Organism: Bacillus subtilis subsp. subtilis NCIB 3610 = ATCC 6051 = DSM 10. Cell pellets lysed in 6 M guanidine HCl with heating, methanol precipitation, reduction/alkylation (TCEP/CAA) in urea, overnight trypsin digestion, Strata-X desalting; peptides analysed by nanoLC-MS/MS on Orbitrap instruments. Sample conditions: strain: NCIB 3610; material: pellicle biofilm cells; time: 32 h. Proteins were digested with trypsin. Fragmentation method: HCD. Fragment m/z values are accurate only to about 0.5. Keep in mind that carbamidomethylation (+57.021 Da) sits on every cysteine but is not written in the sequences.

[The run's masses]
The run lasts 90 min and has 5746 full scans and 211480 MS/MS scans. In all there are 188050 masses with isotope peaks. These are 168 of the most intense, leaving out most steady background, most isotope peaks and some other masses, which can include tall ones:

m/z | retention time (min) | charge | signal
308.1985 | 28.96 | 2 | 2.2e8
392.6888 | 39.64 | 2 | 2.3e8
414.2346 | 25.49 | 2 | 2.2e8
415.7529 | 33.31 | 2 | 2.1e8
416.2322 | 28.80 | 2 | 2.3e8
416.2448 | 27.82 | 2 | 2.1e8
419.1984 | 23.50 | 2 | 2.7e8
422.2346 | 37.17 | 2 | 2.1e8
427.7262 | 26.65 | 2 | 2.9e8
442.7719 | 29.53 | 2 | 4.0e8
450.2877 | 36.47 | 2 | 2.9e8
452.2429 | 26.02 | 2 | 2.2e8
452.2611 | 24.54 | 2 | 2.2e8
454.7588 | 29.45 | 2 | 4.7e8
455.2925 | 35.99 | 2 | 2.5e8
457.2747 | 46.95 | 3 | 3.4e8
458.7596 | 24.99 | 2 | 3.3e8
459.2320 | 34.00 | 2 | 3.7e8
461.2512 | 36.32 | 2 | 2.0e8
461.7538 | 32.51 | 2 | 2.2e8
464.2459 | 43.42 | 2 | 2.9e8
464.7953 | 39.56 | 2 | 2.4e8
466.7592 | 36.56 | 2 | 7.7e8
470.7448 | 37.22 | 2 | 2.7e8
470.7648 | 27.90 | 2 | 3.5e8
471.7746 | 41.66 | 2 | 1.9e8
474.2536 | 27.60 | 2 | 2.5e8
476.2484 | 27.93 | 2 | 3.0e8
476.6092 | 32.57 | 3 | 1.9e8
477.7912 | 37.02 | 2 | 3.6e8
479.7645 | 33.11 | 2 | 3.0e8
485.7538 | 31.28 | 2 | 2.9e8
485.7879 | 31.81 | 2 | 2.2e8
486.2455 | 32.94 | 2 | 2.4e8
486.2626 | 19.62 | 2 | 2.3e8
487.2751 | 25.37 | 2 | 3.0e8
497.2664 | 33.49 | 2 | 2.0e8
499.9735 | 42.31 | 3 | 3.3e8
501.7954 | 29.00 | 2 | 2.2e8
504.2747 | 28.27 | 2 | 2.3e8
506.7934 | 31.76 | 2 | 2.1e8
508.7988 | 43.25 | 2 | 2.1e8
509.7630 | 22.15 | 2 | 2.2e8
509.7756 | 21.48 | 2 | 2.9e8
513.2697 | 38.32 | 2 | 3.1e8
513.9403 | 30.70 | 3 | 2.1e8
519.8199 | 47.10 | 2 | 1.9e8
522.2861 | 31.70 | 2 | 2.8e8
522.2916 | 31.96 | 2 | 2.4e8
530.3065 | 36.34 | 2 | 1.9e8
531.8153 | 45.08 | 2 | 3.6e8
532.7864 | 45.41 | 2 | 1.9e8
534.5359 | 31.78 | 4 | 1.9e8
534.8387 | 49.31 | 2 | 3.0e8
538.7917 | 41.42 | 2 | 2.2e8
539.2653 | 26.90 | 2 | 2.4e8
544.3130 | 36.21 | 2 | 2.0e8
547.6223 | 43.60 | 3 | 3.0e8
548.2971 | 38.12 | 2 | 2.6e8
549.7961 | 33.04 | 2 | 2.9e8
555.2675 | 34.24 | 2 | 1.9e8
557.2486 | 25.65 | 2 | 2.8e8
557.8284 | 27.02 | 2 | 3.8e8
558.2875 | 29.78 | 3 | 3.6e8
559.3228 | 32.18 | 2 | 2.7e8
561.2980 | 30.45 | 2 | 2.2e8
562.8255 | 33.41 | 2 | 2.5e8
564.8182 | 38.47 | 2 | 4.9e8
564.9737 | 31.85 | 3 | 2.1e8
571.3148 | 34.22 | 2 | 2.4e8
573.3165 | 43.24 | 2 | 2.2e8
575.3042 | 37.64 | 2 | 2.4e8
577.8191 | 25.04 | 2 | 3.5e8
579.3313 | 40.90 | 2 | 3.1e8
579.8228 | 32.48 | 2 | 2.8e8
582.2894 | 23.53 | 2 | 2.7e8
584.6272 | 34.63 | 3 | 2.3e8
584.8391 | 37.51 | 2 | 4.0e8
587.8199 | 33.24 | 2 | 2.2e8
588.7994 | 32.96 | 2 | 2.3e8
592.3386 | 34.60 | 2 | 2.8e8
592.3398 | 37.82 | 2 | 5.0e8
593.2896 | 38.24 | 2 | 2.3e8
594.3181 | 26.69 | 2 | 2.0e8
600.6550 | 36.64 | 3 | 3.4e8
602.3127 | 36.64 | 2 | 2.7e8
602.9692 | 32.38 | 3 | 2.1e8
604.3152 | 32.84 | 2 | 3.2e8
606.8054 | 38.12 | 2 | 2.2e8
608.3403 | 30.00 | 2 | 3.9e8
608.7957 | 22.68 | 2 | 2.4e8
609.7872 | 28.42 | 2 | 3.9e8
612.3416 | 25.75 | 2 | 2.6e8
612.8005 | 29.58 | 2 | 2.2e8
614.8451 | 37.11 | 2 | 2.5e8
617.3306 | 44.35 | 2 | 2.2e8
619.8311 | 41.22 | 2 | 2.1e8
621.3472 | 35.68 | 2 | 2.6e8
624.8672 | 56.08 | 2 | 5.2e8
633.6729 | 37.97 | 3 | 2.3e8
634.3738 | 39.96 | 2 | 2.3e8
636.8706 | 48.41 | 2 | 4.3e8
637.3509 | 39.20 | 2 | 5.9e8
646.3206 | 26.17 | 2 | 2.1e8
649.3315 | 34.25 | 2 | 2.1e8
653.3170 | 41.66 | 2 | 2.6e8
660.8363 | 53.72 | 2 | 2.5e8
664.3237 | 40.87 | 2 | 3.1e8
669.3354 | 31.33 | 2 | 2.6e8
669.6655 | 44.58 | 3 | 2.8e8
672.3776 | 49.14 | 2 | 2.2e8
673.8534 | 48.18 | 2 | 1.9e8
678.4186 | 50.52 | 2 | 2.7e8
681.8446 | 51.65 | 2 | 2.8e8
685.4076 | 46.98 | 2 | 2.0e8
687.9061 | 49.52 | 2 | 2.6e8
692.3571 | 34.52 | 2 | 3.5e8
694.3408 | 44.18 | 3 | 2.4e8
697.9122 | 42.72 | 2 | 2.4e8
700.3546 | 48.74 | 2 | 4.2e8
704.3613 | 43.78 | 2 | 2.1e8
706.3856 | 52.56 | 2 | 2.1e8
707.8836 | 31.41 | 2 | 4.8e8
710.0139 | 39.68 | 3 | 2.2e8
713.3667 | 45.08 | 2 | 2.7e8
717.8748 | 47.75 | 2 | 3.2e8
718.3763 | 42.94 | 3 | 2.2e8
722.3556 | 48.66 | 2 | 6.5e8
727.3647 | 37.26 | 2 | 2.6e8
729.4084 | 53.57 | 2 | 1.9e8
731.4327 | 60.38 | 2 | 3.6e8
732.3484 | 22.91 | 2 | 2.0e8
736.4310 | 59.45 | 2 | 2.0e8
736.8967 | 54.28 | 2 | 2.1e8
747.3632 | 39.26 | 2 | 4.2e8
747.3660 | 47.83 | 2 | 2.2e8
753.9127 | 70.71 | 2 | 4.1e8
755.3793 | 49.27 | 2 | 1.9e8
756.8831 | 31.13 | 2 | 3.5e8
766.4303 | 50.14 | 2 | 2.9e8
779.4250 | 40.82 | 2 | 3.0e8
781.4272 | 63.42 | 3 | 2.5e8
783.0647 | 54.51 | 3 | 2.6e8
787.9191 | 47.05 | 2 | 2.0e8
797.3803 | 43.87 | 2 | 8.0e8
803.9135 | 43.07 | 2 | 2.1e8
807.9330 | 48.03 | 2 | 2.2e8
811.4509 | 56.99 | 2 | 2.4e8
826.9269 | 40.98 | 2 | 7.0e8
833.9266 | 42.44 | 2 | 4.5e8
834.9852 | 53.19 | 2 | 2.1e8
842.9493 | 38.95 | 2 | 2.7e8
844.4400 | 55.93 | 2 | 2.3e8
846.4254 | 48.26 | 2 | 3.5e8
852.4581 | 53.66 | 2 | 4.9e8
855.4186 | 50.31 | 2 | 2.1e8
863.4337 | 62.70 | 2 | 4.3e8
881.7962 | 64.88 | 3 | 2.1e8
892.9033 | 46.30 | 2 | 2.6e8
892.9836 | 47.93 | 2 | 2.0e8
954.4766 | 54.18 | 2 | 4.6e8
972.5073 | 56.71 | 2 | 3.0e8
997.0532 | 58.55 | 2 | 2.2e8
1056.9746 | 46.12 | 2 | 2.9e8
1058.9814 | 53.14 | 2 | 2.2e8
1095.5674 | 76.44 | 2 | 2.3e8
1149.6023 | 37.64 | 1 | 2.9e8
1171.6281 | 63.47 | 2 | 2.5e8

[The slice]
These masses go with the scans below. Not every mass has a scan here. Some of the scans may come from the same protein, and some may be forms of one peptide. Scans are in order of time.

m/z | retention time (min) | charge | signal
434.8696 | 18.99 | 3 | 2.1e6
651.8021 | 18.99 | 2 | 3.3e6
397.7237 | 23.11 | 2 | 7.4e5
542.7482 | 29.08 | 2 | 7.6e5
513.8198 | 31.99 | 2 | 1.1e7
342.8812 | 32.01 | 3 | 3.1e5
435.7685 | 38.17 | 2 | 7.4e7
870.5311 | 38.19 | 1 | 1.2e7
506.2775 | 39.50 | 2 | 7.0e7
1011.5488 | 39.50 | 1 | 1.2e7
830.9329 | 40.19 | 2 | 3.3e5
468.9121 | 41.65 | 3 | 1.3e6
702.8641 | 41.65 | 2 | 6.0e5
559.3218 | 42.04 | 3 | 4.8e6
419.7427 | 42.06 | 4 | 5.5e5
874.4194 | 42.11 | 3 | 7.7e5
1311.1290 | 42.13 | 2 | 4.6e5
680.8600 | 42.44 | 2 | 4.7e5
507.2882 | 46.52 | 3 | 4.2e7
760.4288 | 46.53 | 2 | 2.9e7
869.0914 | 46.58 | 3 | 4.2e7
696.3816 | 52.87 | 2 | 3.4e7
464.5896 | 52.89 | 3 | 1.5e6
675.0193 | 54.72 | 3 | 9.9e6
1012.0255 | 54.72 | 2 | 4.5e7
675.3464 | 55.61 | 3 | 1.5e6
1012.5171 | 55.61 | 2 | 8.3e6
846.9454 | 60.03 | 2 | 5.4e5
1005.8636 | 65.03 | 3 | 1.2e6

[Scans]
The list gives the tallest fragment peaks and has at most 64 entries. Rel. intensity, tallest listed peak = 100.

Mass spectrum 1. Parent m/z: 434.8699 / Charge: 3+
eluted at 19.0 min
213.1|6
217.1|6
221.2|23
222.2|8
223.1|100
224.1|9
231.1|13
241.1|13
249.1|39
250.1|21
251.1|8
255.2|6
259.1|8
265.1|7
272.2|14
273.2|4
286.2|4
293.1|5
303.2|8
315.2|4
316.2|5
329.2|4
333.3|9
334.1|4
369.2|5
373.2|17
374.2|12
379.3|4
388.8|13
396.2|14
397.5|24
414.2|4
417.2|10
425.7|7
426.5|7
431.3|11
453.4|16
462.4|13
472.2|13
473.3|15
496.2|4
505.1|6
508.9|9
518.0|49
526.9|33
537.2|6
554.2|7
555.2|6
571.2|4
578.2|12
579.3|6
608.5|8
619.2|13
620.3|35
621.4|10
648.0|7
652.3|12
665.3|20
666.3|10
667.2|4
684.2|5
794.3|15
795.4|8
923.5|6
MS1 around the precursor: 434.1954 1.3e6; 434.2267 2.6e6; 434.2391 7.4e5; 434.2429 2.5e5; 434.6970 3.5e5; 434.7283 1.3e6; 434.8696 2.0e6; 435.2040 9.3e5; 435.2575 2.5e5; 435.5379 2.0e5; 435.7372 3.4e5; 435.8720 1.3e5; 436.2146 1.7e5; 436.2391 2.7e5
Ions assigned: 303.2 y2 +RK; 431.3 y3 +Q; 578.2 y4 +F; 665.3 y5 +S; 333.3 y5++; 794.3 y6 +E; 397.5 y6++; 923.5 y7 +E; 462.4 y7++; 526.9 y8++ +E; 608.5 y9++ +Y; 286.2 y2-NH3; 414.2 y3-NH3; 388.8 y6-H2O++; 223.1 a2; 579.3 y4 isotope; 666.3 y5 isotope; 795.4 y6 isotope
What it could be:
1) SYEEESFQRK 0.99

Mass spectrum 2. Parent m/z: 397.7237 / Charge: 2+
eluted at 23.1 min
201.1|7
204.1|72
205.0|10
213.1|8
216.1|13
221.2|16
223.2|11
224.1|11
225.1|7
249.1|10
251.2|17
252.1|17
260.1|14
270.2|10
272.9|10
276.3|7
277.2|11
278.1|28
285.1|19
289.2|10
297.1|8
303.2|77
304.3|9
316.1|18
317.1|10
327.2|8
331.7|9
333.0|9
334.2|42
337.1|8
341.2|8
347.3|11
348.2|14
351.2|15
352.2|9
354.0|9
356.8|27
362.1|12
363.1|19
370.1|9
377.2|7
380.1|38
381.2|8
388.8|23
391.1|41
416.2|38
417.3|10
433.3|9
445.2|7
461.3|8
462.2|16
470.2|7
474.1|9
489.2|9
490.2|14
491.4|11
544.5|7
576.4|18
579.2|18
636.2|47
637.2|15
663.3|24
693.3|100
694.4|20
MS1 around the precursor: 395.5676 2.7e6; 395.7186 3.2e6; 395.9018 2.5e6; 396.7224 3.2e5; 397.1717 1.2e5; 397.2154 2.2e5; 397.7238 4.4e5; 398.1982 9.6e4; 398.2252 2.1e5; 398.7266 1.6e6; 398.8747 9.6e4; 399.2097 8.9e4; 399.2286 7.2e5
Ions assigned: 204.1 y2 +GK; 303.2 y3 +V; 416.2 y4 +L; 579.2 y5 +Y; 636.2 y6 +G; 693.3 y7 +G; 216.1 b3 +TGG; 285.1 y3-H2O; 474.1 b5-H2O; 388.8 precursor-H2O++; 417.3 y4 isotope; 637.2 y6 isotope; 694.4 y7 isotope
What it could be:
1) TGGYLVGK 0.90

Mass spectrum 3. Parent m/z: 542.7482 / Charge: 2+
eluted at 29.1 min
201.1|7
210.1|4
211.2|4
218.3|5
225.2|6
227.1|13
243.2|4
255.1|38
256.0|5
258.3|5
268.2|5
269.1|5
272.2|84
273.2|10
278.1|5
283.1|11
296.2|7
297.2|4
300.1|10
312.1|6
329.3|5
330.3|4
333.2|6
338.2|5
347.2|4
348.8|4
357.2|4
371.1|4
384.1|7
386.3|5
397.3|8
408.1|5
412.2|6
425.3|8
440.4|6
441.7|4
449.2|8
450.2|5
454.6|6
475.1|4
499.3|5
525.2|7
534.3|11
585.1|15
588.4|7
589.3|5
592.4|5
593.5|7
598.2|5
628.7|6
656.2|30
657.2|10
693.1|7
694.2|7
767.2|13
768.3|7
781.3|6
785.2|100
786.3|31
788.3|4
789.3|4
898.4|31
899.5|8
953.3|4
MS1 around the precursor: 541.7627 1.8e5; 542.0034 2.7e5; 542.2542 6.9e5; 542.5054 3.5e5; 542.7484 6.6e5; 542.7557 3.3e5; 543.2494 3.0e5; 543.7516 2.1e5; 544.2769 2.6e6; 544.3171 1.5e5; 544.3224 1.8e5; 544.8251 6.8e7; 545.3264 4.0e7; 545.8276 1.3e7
Ions assigned: 338.2 y2 +YR; 585.1 y4 +CS; 656.2 y5 +A; 785.2 y6 +E; 898.4 y7 +I; 300.1 b2 +WI; 408.1 y3-NH3; 767.2 y6-H2O; 283.1 b2-NH3; 272.2 a2; 657.2 y5 isotope; 786.3 y6 isotope; 899.5 y7 isotope
What it could be:
1) WIEACSYR 0.99

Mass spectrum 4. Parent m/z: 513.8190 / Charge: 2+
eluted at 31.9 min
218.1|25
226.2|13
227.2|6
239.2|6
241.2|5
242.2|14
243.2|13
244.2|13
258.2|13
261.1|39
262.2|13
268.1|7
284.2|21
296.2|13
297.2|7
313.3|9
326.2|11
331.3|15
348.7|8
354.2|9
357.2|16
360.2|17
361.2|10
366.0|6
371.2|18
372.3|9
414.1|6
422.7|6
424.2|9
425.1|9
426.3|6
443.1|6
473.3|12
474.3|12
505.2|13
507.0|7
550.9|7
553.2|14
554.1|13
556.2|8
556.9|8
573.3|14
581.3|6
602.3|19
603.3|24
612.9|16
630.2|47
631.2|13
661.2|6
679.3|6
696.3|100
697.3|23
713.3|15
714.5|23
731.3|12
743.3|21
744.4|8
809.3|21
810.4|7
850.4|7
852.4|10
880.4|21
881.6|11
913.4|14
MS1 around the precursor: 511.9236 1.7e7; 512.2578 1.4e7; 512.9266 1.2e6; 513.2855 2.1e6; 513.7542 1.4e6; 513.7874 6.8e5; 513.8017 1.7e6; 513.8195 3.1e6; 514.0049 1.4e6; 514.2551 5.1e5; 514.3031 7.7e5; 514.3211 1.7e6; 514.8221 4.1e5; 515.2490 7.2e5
Ions assigned: 218.1 y2 +AK; 331.3 y3 +I; 258.2 b2 +RT; 371.2 b3 +L; 581.3 b5 +PL; 696.3 b6 +D; 809.3 b7 +I; 880.4 b8 +A; 241.2 b2-NH3; 354.2 b3-NH3; 679.3 b6-NH3; 852.4 y8-H2O or a8; 697.3 b6 isotope; 810.4 b7 isotope; 881.6 b8 isotope
What it could be:
1) RTLPLDIAK 0.98

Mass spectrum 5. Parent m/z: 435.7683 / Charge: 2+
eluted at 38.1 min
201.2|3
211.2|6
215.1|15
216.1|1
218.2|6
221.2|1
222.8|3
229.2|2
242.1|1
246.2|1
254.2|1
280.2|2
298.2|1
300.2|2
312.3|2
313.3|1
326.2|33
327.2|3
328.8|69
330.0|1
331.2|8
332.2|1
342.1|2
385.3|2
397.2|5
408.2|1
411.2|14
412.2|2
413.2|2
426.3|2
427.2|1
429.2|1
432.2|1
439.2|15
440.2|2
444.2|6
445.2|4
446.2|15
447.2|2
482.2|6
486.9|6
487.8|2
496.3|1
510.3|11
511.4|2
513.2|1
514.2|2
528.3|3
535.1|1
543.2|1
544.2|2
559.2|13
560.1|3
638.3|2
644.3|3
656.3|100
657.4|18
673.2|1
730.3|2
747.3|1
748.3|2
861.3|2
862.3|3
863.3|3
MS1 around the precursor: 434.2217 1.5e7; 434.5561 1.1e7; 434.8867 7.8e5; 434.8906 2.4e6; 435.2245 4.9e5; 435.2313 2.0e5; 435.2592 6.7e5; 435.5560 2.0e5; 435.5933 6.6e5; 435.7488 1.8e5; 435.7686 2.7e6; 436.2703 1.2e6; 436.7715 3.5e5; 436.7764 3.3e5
Against scan 4, this peptide measures about 156.10 Da lighter. Shared peaks include that scan's y2 and y3. Moved by the same mass: scan 4's b3 to 215.1 (b2 here).
Ions assigned: 218.2 y2 +AK; 331.2 y3 +I; 446.2 y4 +D; 559.2 y5 +L; 656.3 y6 +P; 328.8 y6++; 215.1 b2 +TL; 201.2 y2-NH3; 638.3 y6-H2O; 447.2 y4 isotope; 560.1 y5 isotope; 657.4 y6 isotope
What it could be:
1) TLPLDIAK 0.99

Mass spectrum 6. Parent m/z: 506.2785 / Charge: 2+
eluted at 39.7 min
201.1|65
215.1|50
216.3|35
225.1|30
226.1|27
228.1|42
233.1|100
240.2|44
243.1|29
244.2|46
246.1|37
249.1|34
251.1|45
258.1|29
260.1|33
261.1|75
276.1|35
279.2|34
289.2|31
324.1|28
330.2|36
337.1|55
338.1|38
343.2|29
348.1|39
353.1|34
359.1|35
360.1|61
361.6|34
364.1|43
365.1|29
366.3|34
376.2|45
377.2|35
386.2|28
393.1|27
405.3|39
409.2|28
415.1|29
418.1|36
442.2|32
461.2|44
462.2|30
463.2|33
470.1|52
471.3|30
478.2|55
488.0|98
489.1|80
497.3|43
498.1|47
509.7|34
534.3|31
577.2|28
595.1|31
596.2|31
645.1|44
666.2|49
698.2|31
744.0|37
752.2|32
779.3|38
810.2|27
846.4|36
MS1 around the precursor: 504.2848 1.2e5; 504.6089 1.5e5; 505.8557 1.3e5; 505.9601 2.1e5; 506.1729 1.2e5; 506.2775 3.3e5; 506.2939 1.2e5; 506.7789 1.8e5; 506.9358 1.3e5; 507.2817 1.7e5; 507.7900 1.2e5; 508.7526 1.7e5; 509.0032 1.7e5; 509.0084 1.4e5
Ions assigned: 233.1 y2 +TL; 201.1 b2 +AE; 666.2 b6; 779.3 b7 +L; 497.3 precursor-H2O++
What it could be:
1) AEQSHLLTL 0.90

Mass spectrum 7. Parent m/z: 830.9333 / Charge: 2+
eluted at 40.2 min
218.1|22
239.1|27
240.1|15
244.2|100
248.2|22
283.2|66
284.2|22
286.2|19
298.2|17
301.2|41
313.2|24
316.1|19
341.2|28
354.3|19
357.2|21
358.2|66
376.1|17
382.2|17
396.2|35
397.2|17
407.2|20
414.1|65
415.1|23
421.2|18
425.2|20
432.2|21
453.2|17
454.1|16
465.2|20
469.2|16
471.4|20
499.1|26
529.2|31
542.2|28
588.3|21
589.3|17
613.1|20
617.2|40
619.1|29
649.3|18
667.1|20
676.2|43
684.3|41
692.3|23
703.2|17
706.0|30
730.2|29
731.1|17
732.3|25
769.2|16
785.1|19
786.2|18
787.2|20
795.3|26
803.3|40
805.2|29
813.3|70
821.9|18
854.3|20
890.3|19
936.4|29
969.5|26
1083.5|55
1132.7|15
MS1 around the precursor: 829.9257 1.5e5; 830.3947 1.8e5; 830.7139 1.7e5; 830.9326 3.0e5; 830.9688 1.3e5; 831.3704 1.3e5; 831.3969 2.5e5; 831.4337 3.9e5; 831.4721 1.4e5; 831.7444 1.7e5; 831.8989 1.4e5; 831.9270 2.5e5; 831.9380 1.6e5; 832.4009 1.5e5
Ions assigned: 244.2 y2 +PK; 358.2 y3 +N; 471.4 y4 +I; 542.2 y5 +A; 684.3 y7 +AA; 854.3 y9 +AV; 969.5 y10 +D; 1132.7 y11 +Y; 301.2 b3 +DGK; 414.1 b4 +I; 529.2 b5 +D; 692.3 b6 +Y; 453.2 y4-H2O; 283.2 b3-H2O; 396.2 b4-H2O; 821.9 precursor-H2O++; 415.1 b4 isotope
What it could be:
1) DGKIDYDAVAAAINPK 0.99

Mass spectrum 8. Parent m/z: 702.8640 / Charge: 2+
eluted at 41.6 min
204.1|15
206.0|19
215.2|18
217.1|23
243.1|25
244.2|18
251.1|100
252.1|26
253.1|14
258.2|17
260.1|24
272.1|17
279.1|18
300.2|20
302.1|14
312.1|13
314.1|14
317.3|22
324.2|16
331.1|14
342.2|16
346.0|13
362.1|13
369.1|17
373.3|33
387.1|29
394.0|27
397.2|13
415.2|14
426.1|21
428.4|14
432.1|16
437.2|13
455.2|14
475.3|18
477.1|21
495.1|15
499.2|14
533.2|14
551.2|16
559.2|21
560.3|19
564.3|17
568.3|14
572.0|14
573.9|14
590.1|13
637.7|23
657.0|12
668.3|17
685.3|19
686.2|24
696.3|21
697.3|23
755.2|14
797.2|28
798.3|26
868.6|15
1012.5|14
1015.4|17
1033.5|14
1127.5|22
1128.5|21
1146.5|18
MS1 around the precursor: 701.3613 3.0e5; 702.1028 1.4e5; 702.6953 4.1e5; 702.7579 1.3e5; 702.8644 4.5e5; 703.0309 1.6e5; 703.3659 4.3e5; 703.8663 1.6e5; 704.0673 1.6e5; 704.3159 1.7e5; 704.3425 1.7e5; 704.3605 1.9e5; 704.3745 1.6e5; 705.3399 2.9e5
Ions assigned: 260.1 y2 +LK; 373.3 y3 +L; 559.2 y5 +GE; 696.3 y6 +H; 797.2 y7 +T; 279.1 b2 +MF; 394.0 b3 +D; 495.1 b4 +T; 477.1 b4-H2O; 590.1 b5-H2O; 1127.5 b10-H2O; 251.1 a2
What it could be:
1) MFDTLTHGELLK 0.99

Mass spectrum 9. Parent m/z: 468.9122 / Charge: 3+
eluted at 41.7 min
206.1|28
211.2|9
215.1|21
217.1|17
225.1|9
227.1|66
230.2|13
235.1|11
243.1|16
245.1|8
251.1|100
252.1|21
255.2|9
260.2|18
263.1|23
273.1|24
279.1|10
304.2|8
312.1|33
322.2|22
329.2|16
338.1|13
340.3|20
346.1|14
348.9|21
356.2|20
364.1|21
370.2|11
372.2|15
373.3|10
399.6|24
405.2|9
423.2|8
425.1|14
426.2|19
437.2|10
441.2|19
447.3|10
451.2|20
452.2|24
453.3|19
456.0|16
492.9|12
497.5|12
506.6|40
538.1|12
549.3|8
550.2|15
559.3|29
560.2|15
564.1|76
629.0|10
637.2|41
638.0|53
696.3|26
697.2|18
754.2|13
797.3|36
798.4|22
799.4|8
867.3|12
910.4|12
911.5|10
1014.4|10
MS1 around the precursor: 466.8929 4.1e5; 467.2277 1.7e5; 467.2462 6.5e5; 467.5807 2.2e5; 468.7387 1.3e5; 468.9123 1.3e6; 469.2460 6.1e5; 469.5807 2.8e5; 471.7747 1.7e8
The same neutral mass as scan 8, at another charge and at about the same time. Recurring here: that scan's b2, y2, y5, y6 and y7.
Ions assigned: 260.2 y2 +LK; 559.3 y5 +GEL; 696.3 y6 +H; 348.9 y6++; 797.3 y7 +T; 910.4 y8 +L; 456.0 y8++; 506.6 y9++ +T; 637.2 y11++ +FD; 279.1 b2 +MF; 452.2 b8++; 356.2 y3-NH3; 251.1 a2; 564.1 y10++ or b10-H2O++; 798.4 y7 isotope
What it could be:
1) MFDTLTHGELLK 0.99

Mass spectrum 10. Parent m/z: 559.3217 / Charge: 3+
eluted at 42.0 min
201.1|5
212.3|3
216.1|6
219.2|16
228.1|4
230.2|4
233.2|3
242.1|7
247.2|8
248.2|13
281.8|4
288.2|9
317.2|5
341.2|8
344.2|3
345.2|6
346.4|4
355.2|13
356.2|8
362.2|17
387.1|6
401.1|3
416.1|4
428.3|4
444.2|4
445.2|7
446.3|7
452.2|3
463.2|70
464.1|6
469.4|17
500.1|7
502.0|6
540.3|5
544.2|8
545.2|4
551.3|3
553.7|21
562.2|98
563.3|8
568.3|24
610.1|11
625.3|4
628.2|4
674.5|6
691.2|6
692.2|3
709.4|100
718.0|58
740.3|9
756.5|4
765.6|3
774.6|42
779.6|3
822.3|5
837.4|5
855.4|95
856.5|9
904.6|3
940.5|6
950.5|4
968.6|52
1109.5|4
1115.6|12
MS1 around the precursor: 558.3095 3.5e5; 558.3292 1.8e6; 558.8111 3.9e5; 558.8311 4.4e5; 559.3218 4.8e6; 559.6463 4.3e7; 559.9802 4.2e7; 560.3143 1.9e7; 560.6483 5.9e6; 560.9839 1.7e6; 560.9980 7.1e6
Ions assigned: 756.5 y6; 502.0 y8++ +VF; 610.1 y10++ +SE; 718.0 y12++ +SE; 774.6 y13++ +L; 242.1 b2 +KL; 540.3 y4-NH3; 553.7 precursor-H2O+++
What it could be:
1) KLSESEVFAQLIRR 0.99

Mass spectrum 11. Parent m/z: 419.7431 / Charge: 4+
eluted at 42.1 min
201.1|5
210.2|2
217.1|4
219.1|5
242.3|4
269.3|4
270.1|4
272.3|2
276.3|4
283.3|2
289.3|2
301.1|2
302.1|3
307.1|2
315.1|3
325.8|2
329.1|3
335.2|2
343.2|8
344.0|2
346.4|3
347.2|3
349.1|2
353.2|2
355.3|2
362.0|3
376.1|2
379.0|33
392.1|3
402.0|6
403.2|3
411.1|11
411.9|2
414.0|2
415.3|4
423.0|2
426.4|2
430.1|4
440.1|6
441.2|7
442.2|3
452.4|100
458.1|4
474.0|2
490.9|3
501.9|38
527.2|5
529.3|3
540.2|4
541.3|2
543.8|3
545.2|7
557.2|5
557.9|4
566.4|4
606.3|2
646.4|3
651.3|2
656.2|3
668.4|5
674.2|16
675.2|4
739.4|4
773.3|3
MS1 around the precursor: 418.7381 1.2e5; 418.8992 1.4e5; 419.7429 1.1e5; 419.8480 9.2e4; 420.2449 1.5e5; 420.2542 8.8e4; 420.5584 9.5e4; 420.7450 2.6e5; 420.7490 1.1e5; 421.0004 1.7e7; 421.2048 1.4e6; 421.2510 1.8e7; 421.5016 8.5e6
Ions assigned: 379.0 y6++; 452.4 y7++ +F; 501.9 y8++ +V; 329.1 b3 +KLS; 458.1 b4 +E; 545.2 b5 +S; 674.2 b6 +E; 773.3 b7 +V; 675.2 b6 isotope
What it could be:
1) KLSESEVFAQLIRR 0.99

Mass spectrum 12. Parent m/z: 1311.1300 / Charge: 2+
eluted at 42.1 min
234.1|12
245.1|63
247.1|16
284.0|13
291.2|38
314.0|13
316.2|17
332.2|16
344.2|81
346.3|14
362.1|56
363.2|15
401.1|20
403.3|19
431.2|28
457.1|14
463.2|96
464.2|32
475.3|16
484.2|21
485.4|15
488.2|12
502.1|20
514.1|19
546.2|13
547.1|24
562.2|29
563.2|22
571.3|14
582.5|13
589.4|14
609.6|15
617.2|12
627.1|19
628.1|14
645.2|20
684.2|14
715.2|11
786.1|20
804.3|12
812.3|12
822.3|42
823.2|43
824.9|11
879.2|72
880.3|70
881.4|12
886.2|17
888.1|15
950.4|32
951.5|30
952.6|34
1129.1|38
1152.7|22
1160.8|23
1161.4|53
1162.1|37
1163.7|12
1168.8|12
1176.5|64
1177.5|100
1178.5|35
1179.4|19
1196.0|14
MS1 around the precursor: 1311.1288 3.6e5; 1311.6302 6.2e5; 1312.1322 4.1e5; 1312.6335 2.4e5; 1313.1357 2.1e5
Ions assigned: 234.1 y2 +SK; 291.2 y3 +G; 362.1 y4 +A; 463.2 y5 +T; 562.2 y6 +V; 822.3 y8 +PY; 879.2 y9 +G; 1176.5 y12 +PEA; 546.2 b5; 645.2 b6 +V; 284.0 b3-H2O; 684.2 b7-H2O; 617.2 a6; 950.4 y10 or b9; 363.2 y4 isotope; 464.2 y5 isotope
What it could be:
1) ITSPM[Oxidation]VGTFYASSSPEAGPYVTAGSK 0.90

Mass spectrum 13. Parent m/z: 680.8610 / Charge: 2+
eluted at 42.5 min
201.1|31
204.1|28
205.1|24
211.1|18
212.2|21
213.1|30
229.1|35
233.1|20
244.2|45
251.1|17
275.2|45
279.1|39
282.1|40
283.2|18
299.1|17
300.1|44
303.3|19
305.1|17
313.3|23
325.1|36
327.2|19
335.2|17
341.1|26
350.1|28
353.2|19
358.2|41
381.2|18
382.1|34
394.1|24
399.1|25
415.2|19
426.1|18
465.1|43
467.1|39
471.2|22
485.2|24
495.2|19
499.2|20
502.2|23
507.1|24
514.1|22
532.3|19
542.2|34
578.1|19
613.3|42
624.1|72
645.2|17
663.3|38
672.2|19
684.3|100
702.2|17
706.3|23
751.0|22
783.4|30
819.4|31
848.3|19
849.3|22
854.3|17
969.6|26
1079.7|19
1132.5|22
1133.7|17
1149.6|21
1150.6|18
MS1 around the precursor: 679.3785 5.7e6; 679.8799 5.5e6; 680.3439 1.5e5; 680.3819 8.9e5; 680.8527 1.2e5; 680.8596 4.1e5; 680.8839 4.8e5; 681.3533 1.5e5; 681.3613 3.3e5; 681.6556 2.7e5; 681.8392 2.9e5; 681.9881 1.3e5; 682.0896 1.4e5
Relative to scan 7, this peptide measures about 300.14 Da lighter. Recurring here: scan 7's y2, y3, y4, y5, y7, y9, y10 and y11. Shifted by that mass: that scan's b5 to 229.1 (b2 here).
Ions assigned: 244.2 y2 +PK; 358.2 y3 +N; 471.2 y4 +I; 542.2 y5 +A; 613.3 y6 +A; 684.3 y7 +A; 783.4 y8 +V; 854.3 y9 +A; 969.6 y10 +D; 485.2 y10++; 1132.5 y11 +Y; 624.1 y12++ +D; 229.1 b2 +ID; 507.1 b4 +YD; 578.1 b5 +A; 819.4 b8 +VAA; 341.1 y3-NH3; 211.1 b2-H2O; 201.1 a2; 1133.7 y11 isotope
What it could be:
1) IDYDAVAAAINPK 0.99

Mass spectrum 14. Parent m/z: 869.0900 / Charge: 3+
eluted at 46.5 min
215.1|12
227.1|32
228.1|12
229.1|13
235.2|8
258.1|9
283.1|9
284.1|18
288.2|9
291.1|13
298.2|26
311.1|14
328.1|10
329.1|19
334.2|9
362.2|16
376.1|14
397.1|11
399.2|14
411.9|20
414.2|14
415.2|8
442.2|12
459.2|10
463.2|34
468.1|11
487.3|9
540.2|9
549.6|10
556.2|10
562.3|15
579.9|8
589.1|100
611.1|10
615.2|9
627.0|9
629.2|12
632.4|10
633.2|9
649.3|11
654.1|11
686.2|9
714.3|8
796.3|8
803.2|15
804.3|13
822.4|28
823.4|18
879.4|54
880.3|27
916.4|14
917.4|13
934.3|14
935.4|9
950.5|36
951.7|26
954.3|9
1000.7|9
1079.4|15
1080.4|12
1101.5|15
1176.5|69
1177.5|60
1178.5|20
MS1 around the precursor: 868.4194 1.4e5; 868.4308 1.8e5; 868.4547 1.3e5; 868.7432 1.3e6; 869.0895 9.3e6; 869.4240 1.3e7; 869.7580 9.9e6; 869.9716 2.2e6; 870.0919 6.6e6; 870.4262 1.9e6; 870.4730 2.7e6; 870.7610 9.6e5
Compared with scan 12, this peptide measures about 16.00 Da lighter. The peaks in common include scan 12's y3, y4, y5, y6, y8, y9 and y12.
Ions assigned: 291.1 y3 +GSK; 362.2 y4 +A; 463.2 y5 +T; 562.3 y6 +V; 822.4 y8 +PY; 411.9 y8++; 879.4 y9 +G; 950.5 y10 +A; 1079.4 y11 +E; 1176.5 y12 +P; 589.1 y12++; 632.4 y13++ +S; 215.1 b2 +IT; 399.2 b4 +SP; 686.2 b7 +MVG; 579.9 y12-H2O++; 284.1 b3-H2O; 916.4 b9-H2O; 823.4 y8 isotope; 880.3 y9 isotope; 951.7 y10 isotope; 1080.4 y11 isotope; 1177.5 y12 isotope
What it could be:
1) ITSPMVGTFYASSSPEAGPYVTAGSK 0.99

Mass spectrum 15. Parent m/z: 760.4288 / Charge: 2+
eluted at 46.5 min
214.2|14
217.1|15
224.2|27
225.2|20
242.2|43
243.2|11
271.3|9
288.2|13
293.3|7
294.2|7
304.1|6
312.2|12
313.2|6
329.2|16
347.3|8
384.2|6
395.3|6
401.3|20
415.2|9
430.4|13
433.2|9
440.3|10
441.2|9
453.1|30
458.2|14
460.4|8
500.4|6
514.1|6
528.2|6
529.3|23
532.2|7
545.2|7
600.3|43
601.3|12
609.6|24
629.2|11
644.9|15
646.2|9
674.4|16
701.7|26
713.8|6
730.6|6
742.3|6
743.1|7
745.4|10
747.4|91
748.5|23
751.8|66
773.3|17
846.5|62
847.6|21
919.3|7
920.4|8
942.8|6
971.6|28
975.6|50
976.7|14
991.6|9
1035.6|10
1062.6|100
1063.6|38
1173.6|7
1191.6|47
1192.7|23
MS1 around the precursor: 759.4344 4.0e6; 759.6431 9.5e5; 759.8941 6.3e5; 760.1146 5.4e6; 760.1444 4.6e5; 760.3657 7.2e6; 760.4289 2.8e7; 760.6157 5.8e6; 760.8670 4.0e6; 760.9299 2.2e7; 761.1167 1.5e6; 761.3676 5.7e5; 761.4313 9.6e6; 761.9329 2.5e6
Relative to scan 11, the neutral mass is about 156.10 Da lighter. The peaks in common include scan 11's b3, b4, b5, b6 and b7.
Ions assigned: 288.2 y2 +IR; 401.3 y3 +L; 529.3 y4 +Q; 600.3 y5 +A; 747.4 y6 +F; 846.5 y7 +V; 975.6 y8 +E; 1062.6 y9 +S; 1191.6 y10 +E; 242.2 b2 +KL; 329.2 b3 +S; 458.2 b4 +E; 545.2 b5 +S; 674.4 b6 +E; 773.3 b7 +V; 920.4 b8 +F; 991.6 b9 +A; 384.2 y3-NH3; 1173.6 y10-H2O; 224.2 b2-H2O; 312.2 b3-NH3; 440.3 b4-H2O; 528.2 b5-NH3; 214.2 a2; 745.4 a7; 751.8 precursor-H2O++; 601.3 y5 isotope; 748.5 y6 isotope; 847.6 y7 isotope; 976.7 y8 isotope; 1063.6 y9 isotope; 1192.7 y10 isotope
What it could be:
1) KLSESEVFAQLIR 0.99

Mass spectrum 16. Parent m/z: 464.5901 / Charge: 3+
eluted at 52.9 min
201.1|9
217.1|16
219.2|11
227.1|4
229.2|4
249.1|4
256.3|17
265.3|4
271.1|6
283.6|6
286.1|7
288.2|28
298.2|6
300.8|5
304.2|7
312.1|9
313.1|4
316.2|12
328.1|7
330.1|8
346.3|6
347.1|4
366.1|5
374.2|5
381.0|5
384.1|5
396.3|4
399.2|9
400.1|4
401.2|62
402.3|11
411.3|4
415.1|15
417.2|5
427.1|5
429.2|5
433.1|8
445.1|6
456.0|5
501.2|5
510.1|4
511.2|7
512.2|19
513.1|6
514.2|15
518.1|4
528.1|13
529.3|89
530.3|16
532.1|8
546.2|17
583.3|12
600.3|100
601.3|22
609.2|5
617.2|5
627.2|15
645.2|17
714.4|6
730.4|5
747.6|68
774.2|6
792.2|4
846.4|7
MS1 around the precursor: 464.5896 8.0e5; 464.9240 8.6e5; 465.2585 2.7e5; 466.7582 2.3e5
Relative to scan 15, the neutral mass is about 128.09 Da lighter. Recurring here: scan 15's y2, y3, y4, y5, y6 and y7. Shifted by that mass: scan 15's b3 to 201.1 (b2 here), b4 to 330.1 (b3 here), b5 to 417.2 (b4 here), b6 to 546.2 (b5 here), b7 to 645.2 (b6 here).
Ions assigned: 288.2 y2 +IR; 401.2 y3 +L; 529.3 y4 +Q; 600.3 y5 +A; 747.6 y6 +F; 374.2 y6++; 846.4 y7 +V; 532.1 y9++ +SE; 201.1 b2 +LS; 330.1 b3 +E; 417.2 b4 +S; 546.2 b5 +E; 645.2 b6 +V; 271.1 y2-NH3; 511.2 y4-H2O; 583.3 y5-NH3; 312.1 b3-H2O; 399.2 b4-H2O; 528.1 b5-H2O; 627.2 b6-H2O; 402.3 y3 isotope; 530.3 y4 isotope; 601.3 y5 isotope
What it could be:
1) LSESEVFAQLIR 0.99

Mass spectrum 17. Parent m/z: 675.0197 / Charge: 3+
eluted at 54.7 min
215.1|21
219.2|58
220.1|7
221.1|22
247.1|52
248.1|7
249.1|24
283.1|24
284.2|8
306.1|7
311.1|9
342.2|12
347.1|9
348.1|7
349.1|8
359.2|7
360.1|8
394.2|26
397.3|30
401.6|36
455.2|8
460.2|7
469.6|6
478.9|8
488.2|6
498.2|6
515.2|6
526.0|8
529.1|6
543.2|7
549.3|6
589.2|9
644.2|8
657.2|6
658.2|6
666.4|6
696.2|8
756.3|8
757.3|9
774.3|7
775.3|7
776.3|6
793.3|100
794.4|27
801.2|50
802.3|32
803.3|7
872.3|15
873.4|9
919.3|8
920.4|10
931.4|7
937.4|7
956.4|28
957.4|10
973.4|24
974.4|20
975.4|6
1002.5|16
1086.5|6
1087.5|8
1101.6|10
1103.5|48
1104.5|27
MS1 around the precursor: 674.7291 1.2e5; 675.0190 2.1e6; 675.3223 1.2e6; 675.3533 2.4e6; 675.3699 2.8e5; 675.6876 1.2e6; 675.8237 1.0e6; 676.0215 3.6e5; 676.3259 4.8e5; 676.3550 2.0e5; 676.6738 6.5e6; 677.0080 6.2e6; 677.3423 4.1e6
Ions assigned: 347.1 y3 +AEK; 589.2 y5 +EL; 801.2 y7 +PD; 401.6 y7++; 872.3 y8 +A; 973.4 y9 +T; 1086.5 y10 +L; 215.1 b2 +TL; 774.3 b8; 937.4 b9 +Y; 956.4 y9-NH3; 644.2 b7-NH3; 756.3 b8-H2O; 757.3 b8-NH3; 802.3 y7 isotope; 873.4 y8 isotope; 957.4 y9-NH3 isotope
What it could be:
1) TLAGNGFLYLTAPDELAEK 0.99

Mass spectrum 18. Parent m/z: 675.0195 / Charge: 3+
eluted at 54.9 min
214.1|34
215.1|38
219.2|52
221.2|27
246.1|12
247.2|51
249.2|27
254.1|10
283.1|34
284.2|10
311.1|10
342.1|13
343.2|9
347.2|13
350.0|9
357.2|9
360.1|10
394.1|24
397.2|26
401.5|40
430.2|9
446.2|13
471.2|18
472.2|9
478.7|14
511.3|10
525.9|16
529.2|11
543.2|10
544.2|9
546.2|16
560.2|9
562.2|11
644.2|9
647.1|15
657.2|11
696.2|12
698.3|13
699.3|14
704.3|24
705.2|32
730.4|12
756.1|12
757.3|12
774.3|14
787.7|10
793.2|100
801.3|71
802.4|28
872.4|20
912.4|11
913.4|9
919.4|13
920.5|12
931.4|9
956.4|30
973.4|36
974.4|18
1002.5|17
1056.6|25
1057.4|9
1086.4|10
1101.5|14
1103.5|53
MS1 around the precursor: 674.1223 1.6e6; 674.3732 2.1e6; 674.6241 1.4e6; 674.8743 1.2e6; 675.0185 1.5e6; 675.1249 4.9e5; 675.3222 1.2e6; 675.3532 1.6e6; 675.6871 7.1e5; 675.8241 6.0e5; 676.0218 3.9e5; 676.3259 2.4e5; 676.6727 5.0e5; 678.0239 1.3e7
Same precursor as scan 17 and at about the same time. The peaks in common include scan 17's b2, b8, y3, y7, y7++, y8, y9 and y10.
Ions assigned: 347.2 y3 +AEK; 704.3 y6 +DEL; 801.3 y7 +P; 401.5 y7++; 872.4 y8 +A; 973.4 y9 +T; 1086.4 y10 +L; 215.1 b2 +TL; 774.3 b8; 525.9 b10++ +YL; 956.4 y9-NH3; 919.4 b9-H2O; 802.4 y7 isotope; 974.4 y9 isotope
What it could be:
1) TLAGNGFLYLTAPDELAEK 0.99

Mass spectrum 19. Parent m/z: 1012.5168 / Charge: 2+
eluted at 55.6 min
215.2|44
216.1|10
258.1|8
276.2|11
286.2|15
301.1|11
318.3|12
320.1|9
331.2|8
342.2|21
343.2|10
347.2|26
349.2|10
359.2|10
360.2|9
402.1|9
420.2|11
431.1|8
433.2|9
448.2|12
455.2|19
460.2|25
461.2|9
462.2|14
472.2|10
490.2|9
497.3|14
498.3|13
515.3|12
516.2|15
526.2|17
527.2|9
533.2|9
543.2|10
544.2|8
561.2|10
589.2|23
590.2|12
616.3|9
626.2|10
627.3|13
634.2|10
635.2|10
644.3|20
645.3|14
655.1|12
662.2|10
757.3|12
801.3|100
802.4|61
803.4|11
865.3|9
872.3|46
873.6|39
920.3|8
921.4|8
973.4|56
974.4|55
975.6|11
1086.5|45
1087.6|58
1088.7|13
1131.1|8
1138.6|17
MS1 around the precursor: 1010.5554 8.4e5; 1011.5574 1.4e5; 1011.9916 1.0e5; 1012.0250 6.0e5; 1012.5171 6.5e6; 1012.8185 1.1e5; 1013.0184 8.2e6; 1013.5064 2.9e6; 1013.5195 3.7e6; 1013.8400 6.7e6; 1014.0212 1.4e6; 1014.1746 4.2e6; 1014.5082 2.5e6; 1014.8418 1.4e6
Compared with scan 17, this peptide measures about 0.98 Da heavier. The peaks in common include that scan's b2, y3, y5, y7, y8, y9 and y10.
Ions assigned: 276.2 y2 +EK; 347.2 y3 +A; 460.2 y4 +L; 589.2 y5 +E; 801.3 y7 +PD; 872.3 y8 +A; 973.4 y9 +T; 1086.5 y10 +L; 215.2 b2 +TL; 286.2 b3 +A; 515.3 b6 +GN[Deamidated]G; 662.2 b7 +F; 497.3 b6-H2O; 644.3 b7-H2O; 757.3 b8-H2O; 920.3 b9-H2O; 634.2 a7; 258.1 a3 or y2-H2O; 461.2 y4 isotope; 590.2 y5 isotope; 802.4 y7 isotope
What it could be:
1) TLAGN[Deamidated]GFLYLTAPDELAEK 0.95

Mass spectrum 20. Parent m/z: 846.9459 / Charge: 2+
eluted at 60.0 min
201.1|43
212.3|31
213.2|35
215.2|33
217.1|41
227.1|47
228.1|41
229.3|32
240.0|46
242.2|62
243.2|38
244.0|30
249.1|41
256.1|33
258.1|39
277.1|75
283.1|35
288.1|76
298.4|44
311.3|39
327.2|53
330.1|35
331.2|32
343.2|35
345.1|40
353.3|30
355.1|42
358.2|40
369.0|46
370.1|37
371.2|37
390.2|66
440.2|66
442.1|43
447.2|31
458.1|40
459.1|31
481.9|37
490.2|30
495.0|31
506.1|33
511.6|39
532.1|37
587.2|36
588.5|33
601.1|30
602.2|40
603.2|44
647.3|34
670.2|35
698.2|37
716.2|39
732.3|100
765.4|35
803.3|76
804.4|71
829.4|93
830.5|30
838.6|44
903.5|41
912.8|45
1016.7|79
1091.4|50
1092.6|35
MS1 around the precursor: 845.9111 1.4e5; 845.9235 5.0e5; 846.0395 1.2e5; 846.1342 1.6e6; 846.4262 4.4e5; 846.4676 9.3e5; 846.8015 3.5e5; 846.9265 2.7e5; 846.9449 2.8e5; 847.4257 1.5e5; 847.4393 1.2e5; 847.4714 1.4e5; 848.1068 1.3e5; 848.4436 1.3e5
Ions assigned: -
What it could be: unassigned

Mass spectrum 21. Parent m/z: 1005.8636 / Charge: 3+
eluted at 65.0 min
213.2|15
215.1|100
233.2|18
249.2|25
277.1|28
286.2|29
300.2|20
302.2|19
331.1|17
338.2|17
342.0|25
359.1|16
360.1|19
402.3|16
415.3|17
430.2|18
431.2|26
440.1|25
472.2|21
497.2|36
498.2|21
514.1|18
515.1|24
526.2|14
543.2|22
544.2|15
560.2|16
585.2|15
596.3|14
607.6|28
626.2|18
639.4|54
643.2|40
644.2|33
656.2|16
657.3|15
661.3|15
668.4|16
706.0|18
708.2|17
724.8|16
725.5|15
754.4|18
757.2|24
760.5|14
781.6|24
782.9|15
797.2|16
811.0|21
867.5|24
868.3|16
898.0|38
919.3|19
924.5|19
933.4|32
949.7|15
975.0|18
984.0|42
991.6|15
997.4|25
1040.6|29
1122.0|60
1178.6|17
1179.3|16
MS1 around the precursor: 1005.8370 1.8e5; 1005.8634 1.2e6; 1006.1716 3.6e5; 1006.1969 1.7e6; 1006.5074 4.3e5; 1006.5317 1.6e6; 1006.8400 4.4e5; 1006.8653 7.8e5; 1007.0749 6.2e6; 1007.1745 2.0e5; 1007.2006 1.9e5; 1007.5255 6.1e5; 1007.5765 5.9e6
Ions assigned: 233.2 y2 +TL; 596.3 y5 +HLL; 898.0 y16++; 933.4 y17++ +A; 984.0 y18++ +T; 656.2 y18+++; 1122.0 y20++ +YL; 1178.6 y21++ +L; 215.1 b2 +TL; 286.2 b3 +A; 514.1 b6 +GNG; 661.3 b7 +F; 440.1 b5-NH3; 497.2 b6-NH3; 643.2 b7-H2O
What it could be:
1) TLAGNGFLYLTAPDELAEKAEQSHLLTL 0.90

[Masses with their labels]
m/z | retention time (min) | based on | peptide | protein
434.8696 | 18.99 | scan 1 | SYEEESFQRK | isp
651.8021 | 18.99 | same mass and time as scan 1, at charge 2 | SYEEESFQRK | isp
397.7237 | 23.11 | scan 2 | TGGYLVGK | ynbB
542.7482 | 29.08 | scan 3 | WIEACSYR | ynbB
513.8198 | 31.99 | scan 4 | RTLPLDIAK | isp
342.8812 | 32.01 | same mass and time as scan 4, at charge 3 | RTLPLDIAK | isp
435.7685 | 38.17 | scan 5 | TLPLDIAK | isp
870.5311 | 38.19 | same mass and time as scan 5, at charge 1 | TLPLDIAK | isp
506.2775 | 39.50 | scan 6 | AEQSHLLTL | isp
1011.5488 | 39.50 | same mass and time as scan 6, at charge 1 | AEQSHLLTL | isp
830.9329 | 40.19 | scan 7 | DGKIDYDAVAAAINPK | ynbB
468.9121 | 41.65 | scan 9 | MFDTLTHGELLK | ynbB
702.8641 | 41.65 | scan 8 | MFDTLTHGELLK | ynbB
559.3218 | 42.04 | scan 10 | KLSESEVFAQLIRR | isp
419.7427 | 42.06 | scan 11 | KLSESEVFAQLIRR | isp
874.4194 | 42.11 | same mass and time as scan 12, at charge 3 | ITSPM[Oxidation]VGTFYASSSPEAGPYVTAGSK | accB
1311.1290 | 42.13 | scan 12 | ITSPM[Oxidation]VGTFYASSSPEAGPYVTAGSK | accB
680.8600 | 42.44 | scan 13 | IDYDAVAAAINPK | ynbB
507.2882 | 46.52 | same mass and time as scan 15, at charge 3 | KLSESEVFAQLIR | isp
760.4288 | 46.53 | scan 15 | KLSESEVFAQLIR | isp
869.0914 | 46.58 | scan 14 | ITSPMVGTFYASSSPEAGPYVTAGSK | accB
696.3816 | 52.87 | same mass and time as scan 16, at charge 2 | LSESEVFAQLIR | isp
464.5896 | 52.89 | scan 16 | LSESEVFAQLIR | isp
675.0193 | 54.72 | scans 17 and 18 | TLAGNGFLYLTAPDELAEK | isp
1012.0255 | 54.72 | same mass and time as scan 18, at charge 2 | TLAGNGFLYLTAPDELAEK | isp
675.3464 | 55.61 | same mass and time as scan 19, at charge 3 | TLAGN[Deamidated]GFLYLTAPDELAEK | isp
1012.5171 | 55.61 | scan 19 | TLAGN[Deamidated]GFLYLTAPDELAEK | isp
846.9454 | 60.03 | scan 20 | unlabelled | -
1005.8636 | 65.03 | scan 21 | TLAGNGFLYLTAPDELAEKAEQSHLLTL | isp

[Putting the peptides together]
- Scans 1, 4, 5, 6, 10, 11, 15, 16, 17, 18, 19 and 21: 9 peptides of Major intracellular serine protease (isp, P11018). These scans cover residues 261-319 of its 319 residues.
- Scans 2, 3, 7, 8, 9 and 13: 5 peptides of Uncharacterized protein YnbB (ynbB, P94479). These scans cover residues 1-12, 151-166, 243-250 and 253-260 of its 421 residues.